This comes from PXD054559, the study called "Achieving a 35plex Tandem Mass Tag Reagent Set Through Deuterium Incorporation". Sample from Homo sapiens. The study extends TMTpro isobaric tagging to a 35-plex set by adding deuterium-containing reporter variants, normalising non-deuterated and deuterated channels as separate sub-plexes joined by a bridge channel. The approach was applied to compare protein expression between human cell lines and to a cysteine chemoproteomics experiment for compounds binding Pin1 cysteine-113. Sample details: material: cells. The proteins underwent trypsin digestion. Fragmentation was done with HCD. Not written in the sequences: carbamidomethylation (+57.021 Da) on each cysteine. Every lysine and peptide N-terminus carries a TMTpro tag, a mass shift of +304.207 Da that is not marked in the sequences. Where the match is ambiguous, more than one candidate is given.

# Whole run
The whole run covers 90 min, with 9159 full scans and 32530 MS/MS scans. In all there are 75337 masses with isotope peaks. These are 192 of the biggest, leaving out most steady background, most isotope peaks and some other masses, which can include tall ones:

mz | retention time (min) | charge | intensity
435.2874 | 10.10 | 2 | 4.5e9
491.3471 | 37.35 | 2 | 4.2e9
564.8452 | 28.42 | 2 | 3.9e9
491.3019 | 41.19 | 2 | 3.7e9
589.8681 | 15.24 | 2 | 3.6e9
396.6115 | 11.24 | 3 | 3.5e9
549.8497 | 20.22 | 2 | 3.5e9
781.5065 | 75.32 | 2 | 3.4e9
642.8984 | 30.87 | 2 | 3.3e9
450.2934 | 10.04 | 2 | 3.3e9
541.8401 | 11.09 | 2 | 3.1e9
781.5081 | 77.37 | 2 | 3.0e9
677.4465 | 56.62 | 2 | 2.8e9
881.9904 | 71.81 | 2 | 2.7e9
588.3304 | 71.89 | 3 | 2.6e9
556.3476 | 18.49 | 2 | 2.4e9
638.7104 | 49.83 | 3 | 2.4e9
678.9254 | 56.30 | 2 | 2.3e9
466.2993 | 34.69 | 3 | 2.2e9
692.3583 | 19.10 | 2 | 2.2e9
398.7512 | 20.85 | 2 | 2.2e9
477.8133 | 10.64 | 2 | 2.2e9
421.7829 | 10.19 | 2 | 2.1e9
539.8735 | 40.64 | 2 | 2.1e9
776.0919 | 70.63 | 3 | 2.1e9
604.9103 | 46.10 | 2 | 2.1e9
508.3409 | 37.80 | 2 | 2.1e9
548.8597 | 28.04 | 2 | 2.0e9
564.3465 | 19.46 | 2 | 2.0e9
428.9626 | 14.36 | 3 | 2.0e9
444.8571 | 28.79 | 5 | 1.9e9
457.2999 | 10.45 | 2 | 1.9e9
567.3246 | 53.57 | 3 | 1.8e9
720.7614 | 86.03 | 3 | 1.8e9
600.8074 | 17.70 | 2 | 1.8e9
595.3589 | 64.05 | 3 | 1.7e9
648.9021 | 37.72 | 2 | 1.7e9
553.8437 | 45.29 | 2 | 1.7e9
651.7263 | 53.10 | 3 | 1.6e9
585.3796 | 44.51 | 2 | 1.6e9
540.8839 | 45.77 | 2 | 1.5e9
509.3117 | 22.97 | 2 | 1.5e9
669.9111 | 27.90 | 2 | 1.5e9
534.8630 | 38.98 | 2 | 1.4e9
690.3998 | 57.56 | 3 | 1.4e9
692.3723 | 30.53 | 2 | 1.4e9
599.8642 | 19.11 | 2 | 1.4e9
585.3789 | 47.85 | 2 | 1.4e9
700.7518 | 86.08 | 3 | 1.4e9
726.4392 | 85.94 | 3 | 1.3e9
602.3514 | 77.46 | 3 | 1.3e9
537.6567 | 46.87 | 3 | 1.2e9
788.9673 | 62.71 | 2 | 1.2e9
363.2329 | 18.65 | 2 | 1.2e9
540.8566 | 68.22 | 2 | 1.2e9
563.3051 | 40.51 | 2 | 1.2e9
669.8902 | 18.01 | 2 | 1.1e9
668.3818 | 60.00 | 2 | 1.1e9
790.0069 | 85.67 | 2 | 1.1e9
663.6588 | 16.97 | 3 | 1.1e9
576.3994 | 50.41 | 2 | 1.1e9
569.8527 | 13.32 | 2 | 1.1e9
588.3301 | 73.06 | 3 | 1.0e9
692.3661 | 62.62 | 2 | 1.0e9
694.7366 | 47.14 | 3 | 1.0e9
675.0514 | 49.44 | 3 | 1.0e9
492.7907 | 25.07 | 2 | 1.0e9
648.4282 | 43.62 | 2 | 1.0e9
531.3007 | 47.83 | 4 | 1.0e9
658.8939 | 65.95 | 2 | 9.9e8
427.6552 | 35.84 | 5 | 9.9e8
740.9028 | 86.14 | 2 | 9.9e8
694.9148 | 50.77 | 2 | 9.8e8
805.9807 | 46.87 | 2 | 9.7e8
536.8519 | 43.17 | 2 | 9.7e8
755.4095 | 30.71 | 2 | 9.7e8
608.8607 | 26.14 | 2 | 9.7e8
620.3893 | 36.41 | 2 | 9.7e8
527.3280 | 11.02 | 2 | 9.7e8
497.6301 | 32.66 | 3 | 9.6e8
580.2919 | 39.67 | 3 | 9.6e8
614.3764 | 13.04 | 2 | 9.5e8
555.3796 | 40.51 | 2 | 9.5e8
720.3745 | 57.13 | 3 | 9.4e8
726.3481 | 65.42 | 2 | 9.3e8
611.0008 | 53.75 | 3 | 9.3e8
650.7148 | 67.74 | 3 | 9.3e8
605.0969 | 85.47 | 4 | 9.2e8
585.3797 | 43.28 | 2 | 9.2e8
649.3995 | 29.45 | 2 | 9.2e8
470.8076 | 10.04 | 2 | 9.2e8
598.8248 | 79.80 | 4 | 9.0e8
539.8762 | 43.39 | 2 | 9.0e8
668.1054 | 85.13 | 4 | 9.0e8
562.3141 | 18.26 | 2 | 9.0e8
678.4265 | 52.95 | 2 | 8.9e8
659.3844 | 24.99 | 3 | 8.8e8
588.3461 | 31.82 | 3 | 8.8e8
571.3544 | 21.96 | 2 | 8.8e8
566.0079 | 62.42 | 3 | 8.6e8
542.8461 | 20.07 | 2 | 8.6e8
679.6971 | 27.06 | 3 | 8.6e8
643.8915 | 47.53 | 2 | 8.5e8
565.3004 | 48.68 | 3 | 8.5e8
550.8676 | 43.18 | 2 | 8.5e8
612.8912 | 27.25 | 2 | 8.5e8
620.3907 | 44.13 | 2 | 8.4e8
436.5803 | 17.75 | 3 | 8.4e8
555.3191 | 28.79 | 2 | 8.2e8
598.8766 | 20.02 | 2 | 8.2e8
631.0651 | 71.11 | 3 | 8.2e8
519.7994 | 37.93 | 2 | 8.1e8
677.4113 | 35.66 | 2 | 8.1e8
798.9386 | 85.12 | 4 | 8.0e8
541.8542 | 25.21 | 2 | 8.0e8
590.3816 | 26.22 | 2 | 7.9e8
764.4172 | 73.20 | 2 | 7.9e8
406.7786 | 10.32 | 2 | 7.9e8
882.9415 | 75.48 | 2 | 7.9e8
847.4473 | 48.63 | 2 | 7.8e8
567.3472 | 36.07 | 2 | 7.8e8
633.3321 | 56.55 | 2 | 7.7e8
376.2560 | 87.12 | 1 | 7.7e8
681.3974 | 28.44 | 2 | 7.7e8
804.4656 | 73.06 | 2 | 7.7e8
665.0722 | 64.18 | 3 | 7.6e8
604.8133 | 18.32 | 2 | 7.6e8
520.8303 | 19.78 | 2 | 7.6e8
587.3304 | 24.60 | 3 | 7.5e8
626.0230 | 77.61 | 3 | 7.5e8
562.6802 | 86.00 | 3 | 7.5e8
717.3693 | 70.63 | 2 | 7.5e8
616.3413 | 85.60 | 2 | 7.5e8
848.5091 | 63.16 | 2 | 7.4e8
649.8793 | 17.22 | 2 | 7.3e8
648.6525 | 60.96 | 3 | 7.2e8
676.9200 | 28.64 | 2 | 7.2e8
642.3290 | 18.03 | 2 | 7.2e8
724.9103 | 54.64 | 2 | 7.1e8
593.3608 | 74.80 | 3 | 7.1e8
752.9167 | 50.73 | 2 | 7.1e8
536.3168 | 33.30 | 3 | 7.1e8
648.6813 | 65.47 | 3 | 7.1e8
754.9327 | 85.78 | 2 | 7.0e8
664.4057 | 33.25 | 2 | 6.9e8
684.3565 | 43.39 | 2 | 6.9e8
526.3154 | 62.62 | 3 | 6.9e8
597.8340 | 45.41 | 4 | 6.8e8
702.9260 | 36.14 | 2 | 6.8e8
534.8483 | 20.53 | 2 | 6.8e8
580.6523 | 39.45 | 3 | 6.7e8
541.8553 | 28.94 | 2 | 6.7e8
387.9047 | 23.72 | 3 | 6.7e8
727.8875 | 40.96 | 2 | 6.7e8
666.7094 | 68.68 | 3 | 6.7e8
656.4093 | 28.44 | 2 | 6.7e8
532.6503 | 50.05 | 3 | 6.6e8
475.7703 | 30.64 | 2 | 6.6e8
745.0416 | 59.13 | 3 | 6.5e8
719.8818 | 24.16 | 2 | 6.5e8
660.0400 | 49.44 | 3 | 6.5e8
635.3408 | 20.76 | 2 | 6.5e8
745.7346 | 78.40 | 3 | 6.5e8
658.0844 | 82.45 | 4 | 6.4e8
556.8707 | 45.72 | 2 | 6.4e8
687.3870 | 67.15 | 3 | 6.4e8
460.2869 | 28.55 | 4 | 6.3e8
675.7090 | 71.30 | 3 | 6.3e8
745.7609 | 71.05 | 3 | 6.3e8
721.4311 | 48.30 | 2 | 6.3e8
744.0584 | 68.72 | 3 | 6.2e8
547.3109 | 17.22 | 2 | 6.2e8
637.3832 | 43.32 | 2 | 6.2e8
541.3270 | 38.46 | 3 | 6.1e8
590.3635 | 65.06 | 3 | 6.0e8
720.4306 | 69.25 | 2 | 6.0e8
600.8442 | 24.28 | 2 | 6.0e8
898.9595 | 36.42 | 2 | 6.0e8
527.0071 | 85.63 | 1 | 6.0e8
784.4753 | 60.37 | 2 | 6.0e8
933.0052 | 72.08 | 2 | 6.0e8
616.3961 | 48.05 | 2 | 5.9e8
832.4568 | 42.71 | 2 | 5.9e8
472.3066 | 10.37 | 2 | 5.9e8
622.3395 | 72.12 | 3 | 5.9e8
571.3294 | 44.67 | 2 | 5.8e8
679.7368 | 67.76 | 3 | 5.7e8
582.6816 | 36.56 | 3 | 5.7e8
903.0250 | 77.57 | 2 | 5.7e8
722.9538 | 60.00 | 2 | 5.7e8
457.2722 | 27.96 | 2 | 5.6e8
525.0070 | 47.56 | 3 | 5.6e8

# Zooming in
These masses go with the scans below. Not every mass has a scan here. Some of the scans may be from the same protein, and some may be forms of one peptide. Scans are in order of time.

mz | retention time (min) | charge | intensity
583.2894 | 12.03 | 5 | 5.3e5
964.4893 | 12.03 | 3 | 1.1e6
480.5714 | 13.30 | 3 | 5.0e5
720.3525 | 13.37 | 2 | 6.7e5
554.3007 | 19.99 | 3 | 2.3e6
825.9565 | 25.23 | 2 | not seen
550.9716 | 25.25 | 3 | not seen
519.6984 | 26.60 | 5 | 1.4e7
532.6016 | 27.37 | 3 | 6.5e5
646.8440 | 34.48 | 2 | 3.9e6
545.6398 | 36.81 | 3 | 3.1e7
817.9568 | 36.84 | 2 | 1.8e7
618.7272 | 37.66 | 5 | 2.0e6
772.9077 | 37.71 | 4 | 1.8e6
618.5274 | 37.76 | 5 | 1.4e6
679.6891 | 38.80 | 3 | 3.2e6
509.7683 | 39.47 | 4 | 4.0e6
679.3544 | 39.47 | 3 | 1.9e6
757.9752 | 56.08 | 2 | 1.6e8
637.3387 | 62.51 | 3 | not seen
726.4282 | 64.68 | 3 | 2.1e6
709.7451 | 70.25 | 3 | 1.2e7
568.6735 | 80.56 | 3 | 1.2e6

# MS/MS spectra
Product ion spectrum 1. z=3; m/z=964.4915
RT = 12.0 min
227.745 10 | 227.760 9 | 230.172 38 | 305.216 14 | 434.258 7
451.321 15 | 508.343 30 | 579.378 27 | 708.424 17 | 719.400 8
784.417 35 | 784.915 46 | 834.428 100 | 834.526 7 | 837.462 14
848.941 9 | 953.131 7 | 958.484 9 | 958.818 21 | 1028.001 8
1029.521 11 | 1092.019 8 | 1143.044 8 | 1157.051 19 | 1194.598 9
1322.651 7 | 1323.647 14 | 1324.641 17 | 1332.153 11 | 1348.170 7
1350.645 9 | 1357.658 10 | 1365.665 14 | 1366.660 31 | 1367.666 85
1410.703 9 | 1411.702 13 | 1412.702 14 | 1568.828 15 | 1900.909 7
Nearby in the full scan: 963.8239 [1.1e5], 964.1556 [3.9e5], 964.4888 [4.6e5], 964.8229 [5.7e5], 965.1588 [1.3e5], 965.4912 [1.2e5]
Call: EREDGKEDEGGNEEEAGK isolated at M+1 [98%]
Ion assignments:
y1	451.32
y2	508.34
y3	579.38
y4	708.42
y5	837.46
y9	1194.60
y10	1323.65
b1	434.26
b3	719.40
b4	834.43
b8²⁺	784.42
b9²⁺	848.94
b14²⁺	1092.02
prec-NH3³⁺	958.48
tag ion	305.22
b8²⁺ M+1	784.92
prec-NH3³⁺ M+1	958.82
y10 M+1	1324.64

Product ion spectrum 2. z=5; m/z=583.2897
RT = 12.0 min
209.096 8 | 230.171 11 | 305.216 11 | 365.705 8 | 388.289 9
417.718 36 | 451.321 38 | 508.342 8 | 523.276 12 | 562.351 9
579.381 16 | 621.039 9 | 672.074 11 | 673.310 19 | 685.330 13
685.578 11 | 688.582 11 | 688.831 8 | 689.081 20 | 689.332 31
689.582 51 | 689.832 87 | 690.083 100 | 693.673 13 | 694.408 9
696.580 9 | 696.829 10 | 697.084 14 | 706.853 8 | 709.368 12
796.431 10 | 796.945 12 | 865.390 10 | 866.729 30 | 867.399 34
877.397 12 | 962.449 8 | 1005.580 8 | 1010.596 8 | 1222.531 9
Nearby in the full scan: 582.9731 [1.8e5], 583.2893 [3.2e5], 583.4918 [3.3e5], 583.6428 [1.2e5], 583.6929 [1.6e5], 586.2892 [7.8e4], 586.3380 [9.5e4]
Call: EREDGKEDEGGNEEEAGK, carrying a sodium ion in place of a proton (+21.982 Da) at an undetermined site [40%]
Ion assignments:
y1	451.32
y2	508.34
y3	579.38
y4²⁺	365.71
y10²⁺	673.31
y14³⁺	693.67
b4²⁺	417.72
b8³⁺	523.28
b13³⁺	685.33
y3-NH3	562.35
tag ion	305.22

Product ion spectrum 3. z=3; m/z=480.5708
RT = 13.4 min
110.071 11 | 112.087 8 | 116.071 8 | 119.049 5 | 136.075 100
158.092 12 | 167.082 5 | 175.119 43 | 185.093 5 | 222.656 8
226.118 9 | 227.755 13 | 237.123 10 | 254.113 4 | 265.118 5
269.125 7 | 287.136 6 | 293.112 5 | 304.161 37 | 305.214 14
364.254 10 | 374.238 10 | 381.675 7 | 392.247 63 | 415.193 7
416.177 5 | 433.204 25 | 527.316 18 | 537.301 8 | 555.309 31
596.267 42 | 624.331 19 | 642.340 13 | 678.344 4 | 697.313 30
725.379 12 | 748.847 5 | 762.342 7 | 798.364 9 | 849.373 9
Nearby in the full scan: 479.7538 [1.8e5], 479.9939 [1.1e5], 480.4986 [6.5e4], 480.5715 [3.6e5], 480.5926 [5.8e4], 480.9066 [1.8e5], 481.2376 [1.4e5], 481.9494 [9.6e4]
Call: SYSTTYEER [99%]
Ion assignments:
y1	175.12
y2	304.16
y3	433.20
y4	596.27
y5	697.31
y6	798.36
b1	392.25
b2	555.31
b3	642.34
y1-NH3	158.09
y2-NH3	287.14
y3-H2O	415.19
y3-NH3	416.18
b2-H2O	537.30
b3-H2O	624.33
b4-H2O	725.38
a1	364.25
a2	527.32
int TY-CO	237.12
int TY	265.12
int YE	293.11
immonium R-NH3	112.09
immonium Y	136.08
tag ion	305.21

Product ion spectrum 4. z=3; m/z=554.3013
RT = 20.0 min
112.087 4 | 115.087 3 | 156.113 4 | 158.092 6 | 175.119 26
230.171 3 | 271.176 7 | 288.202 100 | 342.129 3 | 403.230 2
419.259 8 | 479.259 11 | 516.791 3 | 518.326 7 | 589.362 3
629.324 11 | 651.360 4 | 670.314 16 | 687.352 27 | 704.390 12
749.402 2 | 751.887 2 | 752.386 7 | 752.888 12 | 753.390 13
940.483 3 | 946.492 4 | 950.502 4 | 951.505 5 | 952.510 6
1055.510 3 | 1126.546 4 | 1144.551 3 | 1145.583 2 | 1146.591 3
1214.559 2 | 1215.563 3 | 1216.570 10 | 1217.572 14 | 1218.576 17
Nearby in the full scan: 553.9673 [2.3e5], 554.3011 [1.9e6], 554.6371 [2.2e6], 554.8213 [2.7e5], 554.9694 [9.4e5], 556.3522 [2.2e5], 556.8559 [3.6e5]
Call: NVADATRPEDLR [99%]
Ion assignments:
y1	175.12
y2	288.20
y3	403.23
y5	629.32
y8²⁺	479.26
b1	419.26
b2	518.33
b3	589.36
b4	704.39
b7²⁺	516.79
b10²⁺	687.35
y1-NH3	158.09
y2-NH3	271.18
y8-NH3	940.48
y9-NH3	1055.51
y10-NH3	1126.55
int PED	342.13
immonium R-NH3	112.09

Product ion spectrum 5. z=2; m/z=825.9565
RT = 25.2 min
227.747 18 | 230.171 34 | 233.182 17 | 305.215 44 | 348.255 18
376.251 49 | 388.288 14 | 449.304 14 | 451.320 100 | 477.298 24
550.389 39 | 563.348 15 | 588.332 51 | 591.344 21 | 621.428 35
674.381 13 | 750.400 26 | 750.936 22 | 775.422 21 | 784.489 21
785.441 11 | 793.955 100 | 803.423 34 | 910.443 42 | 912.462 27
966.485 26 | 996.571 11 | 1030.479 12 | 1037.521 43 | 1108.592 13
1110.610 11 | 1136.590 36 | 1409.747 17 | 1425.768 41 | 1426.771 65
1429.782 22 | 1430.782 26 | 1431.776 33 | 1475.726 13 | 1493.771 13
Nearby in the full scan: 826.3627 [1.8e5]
Call: ATNM[+15.9949]EYAVK [99%]
Ion assignments:
y1	451.32
y2	550.39
y3	621.43
y4	784.49
b1	376.25
b2	477.30
b3	591.34
b6	1030.48
y6-CH4SO	996.57
y7-CH4SO	1110.61
b4-CH4SO	674.38
b5-CH4SO	803.42
b6-CH4SO	966.49
b7-CH4SO	1037.52
b8-CH4SO	1136.59
a1	348.26
a2	449.30
a3	563.35
prec-CH4SO²⁺	793.96
tag ion	305.22

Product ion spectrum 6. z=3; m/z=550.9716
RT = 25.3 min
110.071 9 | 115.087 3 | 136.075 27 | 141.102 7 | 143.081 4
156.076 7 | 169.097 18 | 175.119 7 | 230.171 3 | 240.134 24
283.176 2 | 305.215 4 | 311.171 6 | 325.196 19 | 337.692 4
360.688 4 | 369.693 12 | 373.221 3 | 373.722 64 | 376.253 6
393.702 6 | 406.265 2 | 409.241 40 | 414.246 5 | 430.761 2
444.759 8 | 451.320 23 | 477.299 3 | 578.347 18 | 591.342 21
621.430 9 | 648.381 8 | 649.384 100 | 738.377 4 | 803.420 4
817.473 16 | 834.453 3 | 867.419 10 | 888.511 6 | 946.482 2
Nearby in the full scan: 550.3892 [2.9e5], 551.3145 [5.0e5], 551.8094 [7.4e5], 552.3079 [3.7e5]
Same neutral mass as scan 5, in a different charge state and at about the same time. Recurring here: scan 5's b1, b2, b3, y1 and y3.
Call: ATNM[+15.9949]EYAVK [99%]
Ion assignments:
y1	451.32
y3	621.43
b1	376.25
b2	477.30
b3	591.34
b4	738.38
b5	867.42
b5-CH4SO	803.42
immonium Y	136.08
tag ion	305.22

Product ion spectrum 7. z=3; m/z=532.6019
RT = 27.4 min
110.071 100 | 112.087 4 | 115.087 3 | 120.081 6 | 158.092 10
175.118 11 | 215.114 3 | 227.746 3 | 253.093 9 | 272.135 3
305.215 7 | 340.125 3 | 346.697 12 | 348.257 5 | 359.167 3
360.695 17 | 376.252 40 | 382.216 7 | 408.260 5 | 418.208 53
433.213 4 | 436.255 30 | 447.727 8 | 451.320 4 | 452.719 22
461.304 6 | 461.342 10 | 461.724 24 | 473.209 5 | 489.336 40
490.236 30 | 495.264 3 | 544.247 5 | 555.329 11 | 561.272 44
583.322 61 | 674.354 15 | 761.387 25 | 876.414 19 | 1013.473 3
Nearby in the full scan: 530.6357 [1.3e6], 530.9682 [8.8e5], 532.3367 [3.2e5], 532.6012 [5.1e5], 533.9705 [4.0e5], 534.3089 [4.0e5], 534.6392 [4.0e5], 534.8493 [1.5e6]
Call: MFHDSLAGGSGGR [99%]
Ion assignments:
y1	175.12
y5	433.21
y6	490.24
y7	561.27
y8	674.35
y9	761.39
y10	876.41
y11	1013.47
b1	436.26
b2	583.32
b3²⁺	360.70
b4²⁺	418.21
b5²⁺	461.72
y1-NH3	158.09
y2-NH3	215.11
y3-NH3	272.14
y4-NH3	359.17
y6-NH3	473.21
y7-NH3	544.25
b5-H2O²⁺	452.72
a1	408.26
a2	555.33
int HD	253.09
int HDS	340.13
immonium H	110.07
immonium R-NH3	112.09
immonium F	120.08
tag ion	305.22

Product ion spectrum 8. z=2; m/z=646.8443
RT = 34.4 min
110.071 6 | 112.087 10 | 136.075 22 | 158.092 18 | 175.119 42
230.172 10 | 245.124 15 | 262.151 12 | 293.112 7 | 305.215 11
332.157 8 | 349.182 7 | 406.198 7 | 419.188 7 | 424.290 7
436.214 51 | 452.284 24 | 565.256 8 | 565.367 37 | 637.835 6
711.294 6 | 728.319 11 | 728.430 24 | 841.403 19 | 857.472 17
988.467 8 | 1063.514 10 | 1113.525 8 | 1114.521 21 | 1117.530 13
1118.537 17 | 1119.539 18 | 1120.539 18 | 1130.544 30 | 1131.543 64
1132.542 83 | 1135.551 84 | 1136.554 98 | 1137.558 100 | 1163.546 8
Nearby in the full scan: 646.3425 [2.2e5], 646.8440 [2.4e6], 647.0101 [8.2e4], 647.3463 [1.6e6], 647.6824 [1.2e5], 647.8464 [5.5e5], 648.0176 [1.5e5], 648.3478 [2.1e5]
Call: FLYESSSR [99%]
Ion assignments:
y1	175.12
y2	262.15
y3	349.18
y4	436.21
y5	565.26
y6	728.32
y7	841.40
b1	452.28
b2	565.37
b3	728.43
b4	857.47
y1-NH3	158.09
y2-NH3	245.12
y3-NH3	332.16
y4-NH3	419.19
y6-NH3	711.29
a1	424.29
prec-H2O²⁺	637.84
int LYE	406.20
immonium R-NH3	112.09
immonium Y	136.08
tag ion	305.22

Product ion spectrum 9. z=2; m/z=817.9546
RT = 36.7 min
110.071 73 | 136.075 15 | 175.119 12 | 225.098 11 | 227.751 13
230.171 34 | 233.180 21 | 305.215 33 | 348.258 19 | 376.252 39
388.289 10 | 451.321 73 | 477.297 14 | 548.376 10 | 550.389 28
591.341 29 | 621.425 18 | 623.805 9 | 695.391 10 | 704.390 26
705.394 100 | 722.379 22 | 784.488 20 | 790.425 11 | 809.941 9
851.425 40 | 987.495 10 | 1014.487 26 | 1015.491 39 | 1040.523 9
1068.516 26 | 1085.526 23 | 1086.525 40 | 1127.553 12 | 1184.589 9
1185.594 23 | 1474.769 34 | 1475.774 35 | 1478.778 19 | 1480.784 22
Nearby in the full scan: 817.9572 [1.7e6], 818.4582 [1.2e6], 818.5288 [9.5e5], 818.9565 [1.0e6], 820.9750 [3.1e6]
Relative to scan 6, the neutral mass is about 16.00 Da lighter. Shared peaks include scan 6's b1, b2, b3, y1 and y3. Moved by the same mass: that scan's b4 to 722.38, b5 to 851.43.
Call: ATNMEYAVK [99%]
Ion assignments:
y1	451.32
y2	550.39
y3	621.43
y4	784.49
b1	376.25
b2	477.30
b3	591.34
b4	722.38
b5	851.43
b6	1014.49
b7	1085.53
b8	1184.59
a1	348.26
immonium Y	136.08
tag ion	305.22

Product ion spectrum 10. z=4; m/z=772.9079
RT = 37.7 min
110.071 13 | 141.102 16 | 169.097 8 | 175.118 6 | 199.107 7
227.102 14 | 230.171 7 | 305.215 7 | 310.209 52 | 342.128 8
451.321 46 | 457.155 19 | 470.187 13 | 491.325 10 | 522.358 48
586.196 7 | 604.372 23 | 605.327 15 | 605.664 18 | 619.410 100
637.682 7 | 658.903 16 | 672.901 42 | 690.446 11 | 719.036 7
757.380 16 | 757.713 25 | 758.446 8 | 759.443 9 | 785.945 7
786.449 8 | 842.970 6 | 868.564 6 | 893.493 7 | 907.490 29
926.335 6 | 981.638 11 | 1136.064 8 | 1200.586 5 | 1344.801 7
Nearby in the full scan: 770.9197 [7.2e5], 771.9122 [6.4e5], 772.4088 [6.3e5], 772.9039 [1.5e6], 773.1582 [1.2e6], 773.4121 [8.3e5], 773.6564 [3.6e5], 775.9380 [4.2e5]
Call: MKLPEHPEGGEPEDDEAPAK [99%]
Ion assignments:
y1	451.32
y2	522.36
y3	619.41
y3²⁺	310.21
y4	690.45
b2	868.56
b3	981.64
b3²⁺	491.33
b5²⁺	604.37
b6	1344.80
b6²⁺	672.90
b8²⁺	785.95
b10²⁺	842.97
b11²⁺	907.49
b11³⁺	605.33
b12³⁺	637.68
b14³⁺	719.04
b15³⁺	757.38
int AP-CO	141.10
int AP	169.10
int PE-CO	199.11
int PE	227.10
int PED	342.13
int PEDD	457.16
int PEGGE	470.19
int PEDDE	586.20
immonium H	110.07
tag ion	305.22
b11³⁺ M+1	605.66
b15³⁺ M+1	757.71
b8²⁺ M+1	786.45

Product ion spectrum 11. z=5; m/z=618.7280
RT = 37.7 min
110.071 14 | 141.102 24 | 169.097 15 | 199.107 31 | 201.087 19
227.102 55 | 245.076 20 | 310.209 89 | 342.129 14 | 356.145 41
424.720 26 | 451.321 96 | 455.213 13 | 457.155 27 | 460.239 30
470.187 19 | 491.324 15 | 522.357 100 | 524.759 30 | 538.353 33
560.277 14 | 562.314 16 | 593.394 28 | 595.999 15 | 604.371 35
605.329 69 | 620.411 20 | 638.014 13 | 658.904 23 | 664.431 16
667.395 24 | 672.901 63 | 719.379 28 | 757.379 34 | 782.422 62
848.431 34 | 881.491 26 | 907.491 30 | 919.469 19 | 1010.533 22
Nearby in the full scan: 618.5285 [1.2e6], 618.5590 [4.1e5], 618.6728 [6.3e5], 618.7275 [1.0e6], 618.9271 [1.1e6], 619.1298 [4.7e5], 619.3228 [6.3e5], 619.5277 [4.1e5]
Call: MKLPEHPEGGEPEDDEAPAK isolated at M+1 [90%]
Ion assignments:
y1	451.32
y2	522.36
y3²⁺	310.21
b3²⁺	491.32
b5²⁺	604.37
b6²⁺	672.90
b10³⁺	562.31
b11²⁺	907.49
b11³⁺	605.33
b15³⁺	757.38
int AP-CO	141.10
int AP	169.10
int PE-CO	199.11
int EA	201.09
int PE	227.10
int ED	245.08
int PED	342.13
int EPE	356.15
int PEDD	457.16
int PEGGE	470.19
immonium H	110.07

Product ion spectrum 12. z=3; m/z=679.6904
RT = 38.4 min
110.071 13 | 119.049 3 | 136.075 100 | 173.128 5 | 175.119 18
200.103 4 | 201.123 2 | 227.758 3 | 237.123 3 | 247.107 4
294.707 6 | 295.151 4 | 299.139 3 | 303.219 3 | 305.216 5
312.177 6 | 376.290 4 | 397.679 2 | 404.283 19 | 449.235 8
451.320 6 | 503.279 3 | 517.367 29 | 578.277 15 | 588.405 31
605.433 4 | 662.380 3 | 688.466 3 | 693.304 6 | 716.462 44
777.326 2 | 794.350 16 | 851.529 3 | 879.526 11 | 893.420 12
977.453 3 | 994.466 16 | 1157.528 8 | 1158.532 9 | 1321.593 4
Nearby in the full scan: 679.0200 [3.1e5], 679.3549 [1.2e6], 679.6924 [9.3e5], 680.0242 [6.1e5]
Call: VLAQYYTVTDEHHR isolated at M+1 [99%]
Ion assignments:
y1	175.12
y2	312.18
y3	449.24
y4	578.28
y5	693.30
y6	794.35
y6²⁺	397.68
y7	893.42
y8	994.47
y9	1157.53
b1	404.28
b2	517.37
b3	588.41
b4	716.46
b5	879.53
y2-NH3	295.15
y6-NH3	777.33
a1	376.29
a4	688.47
a5	851.53
int TV-CO	173.13
int AQ	200.10
int TV	201.12
immonium H	110.07
immonium Y	136.08
tag ion	305.22
y9 M+1	1158.53

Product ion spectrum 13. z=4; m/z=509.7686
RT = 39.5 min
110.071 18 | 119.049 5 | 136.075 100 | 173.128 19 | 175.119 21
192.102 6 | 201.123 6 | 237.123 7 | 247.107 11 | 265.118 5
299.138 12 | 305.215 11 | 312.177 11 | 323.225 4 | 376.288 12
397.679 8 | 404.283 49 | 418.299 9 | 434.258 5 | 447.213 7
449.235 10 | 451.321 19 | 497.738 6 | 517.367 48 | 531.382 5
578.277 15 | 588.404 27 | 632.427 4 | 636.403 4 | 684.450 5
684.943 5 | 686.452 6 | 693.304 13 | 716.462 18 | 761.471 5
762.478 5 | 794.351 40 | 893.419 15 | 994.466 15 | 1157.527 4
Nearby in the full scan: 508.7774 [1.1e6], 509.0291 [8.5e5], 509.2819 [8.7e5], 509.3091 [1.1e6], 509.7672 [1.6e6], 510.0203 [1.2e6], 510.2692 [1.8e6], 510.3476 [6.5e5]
Call: VLAQYYTVTDEHHR [99%]
Ion assignments:
y1	175.12
y2	312.18
y3	449.24
y4	578.28
y5	693.30
y6	794.35
y6²⁺	397.68
y7	893.42
y7²⁺	447.21
y8	994.47
y8²⁺	497.74
y9	1157.53
b1	404.28
b2	517.37
b3	588.40
b4	716.46
a1	376.29
int TV-CO	173.13
int TV	201.12
int YT-CO	237.12
int YT-H2O	247.11
int YT	265.12
immonium H	110.07
immonium Y	136.08
tag ion	305.22

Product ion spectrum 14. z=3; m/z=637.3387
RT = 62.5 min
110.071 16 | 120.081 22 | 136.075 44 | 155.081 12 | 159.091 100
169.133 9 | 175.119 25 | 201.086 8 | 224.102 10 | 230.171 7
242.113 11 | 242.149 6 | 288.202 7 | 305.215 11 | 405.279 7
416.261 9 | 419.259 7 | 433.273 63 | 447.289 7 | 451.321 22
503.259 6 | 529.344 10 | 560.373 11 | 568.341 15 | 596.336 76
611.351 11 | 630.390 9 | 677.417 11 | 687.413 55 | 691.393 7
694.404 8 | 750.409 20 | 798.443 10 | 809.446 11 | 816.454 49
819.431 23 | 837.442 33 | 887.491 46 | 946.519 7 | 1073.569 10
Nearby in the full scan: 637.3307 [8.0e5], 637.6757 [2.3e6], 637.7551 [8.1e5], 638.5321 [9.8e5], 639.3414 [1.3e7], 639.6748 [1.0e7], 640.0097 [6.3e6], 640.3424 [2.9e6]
Call: QYPGSWAEGTLQLR [99%]
Ion assignments:
y1	175.12
y2	288.20
y3	416.26
y4	529.34
y5	630.39
y6	687.41
y7	816.45
y8	887.49
y9	1073.57
b1	433.27
b2	596.34
b4	750.41
b5	837.44
y7-H2O	798.44
b5-H2O	819.43
a1	405.28
a2	568.34
a5	809.45
int PG	155.08
int AE	201.09
int PGS-H2O	224.10
int PGS	242.11
int LQ	242.15
immonium Y	136.08
immonium W	159.09
tag ion	305.22

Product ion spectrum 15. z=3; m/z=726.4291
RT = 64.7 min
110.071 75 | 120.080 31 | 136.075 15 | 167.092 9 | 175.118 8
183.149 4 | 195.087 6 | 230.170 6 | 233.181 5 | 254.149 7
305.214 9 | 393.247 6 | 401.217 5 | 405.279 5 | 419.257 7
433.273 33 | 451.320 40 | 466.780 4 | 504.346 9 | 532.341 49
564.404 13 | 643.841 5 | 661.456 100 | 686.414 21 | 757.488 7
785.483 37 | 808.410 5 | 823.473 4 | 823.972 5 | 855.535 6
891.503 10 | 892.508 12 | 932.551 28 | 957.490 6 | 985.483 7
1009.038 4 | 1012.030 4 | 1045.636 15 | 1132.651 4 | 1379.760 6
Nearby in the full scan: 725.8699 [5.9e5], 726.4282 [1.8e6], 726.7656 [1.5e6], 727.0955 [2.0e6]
Call: QVPGVFLYNGHPIK [99%]
Ion assignments:
y1	451.32
y2	564.40
y3	661.46
y5	855.54
y7	1132.65
y12²⁺	823.47
b1	433.27
b2	532.34
b4	686.41
b5	785.48
b6	932.55
b7	1045.64
b10	1379.76
a1	405.28
a2	504.35
a5	757.49
int GH-CO	167.09
int GH	195.09
int VPG	254.15
int PGVF	401.22
immonium H	110.07
immonium F	120.08
immonium Y	136.08
tag ion	305.21
y12²⁺ M+1	823.97

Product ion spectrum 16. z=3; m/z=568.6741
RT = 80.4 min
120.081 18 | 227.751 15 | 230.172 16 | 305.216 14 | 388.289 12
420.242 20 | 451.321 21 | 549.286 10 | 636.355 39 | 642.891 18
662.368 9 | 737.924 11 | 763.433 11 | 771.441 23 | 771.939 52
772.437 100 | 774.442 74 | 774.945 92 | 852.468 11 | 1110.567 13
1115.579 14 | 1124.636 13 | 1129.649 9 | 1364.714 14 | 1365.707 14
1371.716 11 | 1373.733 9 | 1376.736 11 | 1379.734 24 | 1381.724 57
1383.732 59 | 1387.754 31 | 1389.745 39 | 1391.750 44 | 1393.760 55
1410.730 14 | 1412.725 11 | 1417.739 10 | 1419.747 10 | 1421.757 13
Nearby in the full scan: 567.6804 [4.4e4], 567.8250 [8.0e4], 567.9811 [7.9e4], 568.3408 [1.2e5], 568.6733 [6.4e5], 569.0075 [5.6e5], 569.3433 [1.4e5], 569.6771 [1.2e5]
Call: no peptide assigned

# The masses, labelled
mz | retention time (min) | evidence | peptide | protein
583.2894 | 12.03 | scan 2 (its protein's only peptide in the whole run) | EREDGKEDEGGNEEEAGK plus a sodium ion in place of a proton (+21.982 Da), site not determined (only a guess) | HMGN5, if the peptide is right (rests on one peptide)
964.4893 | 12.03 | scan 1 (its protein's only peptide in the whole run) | EREDGKEDEGGNEEEAGK isolated at M+1 | HMGN5 (rests on one peptide)
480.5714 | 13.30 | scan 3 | SYSTTYEER | SLC1A5
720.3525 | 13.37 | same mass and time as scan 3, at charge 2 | SYSTTYEER | SLC1A5
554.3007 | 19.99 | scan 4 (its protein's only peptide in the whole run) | NVADATRPEDLR | SRSF12 (rests on one peptide)
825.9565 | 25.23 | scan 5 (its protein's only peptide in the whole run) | ATNM[+15.9949]EYAVK | RPS6KA1 (rests on one peptide)
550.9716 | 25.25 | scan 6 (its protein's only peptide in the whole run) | ATNM[+15.9949]EYAVK | RPS6KA1 (rests on one peptide)
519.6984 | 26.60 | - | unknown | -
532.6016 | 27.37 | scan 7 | MFHDSLAGGSGGR | INTS5
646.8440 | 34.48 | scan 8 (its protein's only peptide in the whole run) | FLYESSSR | NCAPG2 (rests on one peptide)
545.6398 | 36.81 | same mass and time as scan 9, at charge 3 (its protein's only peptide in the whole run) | ATNMEYAVK | RPS6KA1 (rests on one peptide)
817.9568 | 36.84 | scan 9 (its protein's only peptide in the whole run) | ATNMEYAVK | RPS6KA1 (rests on one peptide)
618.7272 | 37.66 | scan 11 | MKLPEHPEGGEPEDDEAPAK isolated at M+1 | LYAR
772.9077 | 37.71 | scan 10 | MKLPEHPEGGEPEDDEAPAK | LYAR
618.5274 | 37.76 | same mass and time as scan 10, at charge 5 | MKLPEHPEGGEPEDDEAPAK | LYAR
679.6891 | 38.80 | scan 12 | VLAQYYTVTDEHHR isolated at M+1 | LYAR
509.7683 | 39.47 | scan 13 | VLAQYYTVTDEHHR | LYAR
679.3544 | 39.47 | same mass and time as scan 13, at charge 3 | VLAQYYTVTDEHHR | LYAR
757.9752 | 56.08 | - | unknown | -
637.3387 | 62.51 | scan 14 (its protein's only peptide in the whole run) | QYPGSWAEGTLQLR | SYTL4 (rests on one peptide)
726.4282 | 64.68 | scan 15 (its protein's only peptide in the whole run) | QVPGVFLYNGHPIK | STN1 (rests on one peptide)
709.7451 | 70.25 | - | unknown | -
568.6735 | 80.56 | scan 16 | unknown | -

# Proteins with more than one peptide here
- Scans 10, 11, 12 and 13: 2 peptides of Cell growth-regulating nucleolar protein (LYAR, Q9NX58). These scans cover residues 287-306 and 336-349 of its 379 residues.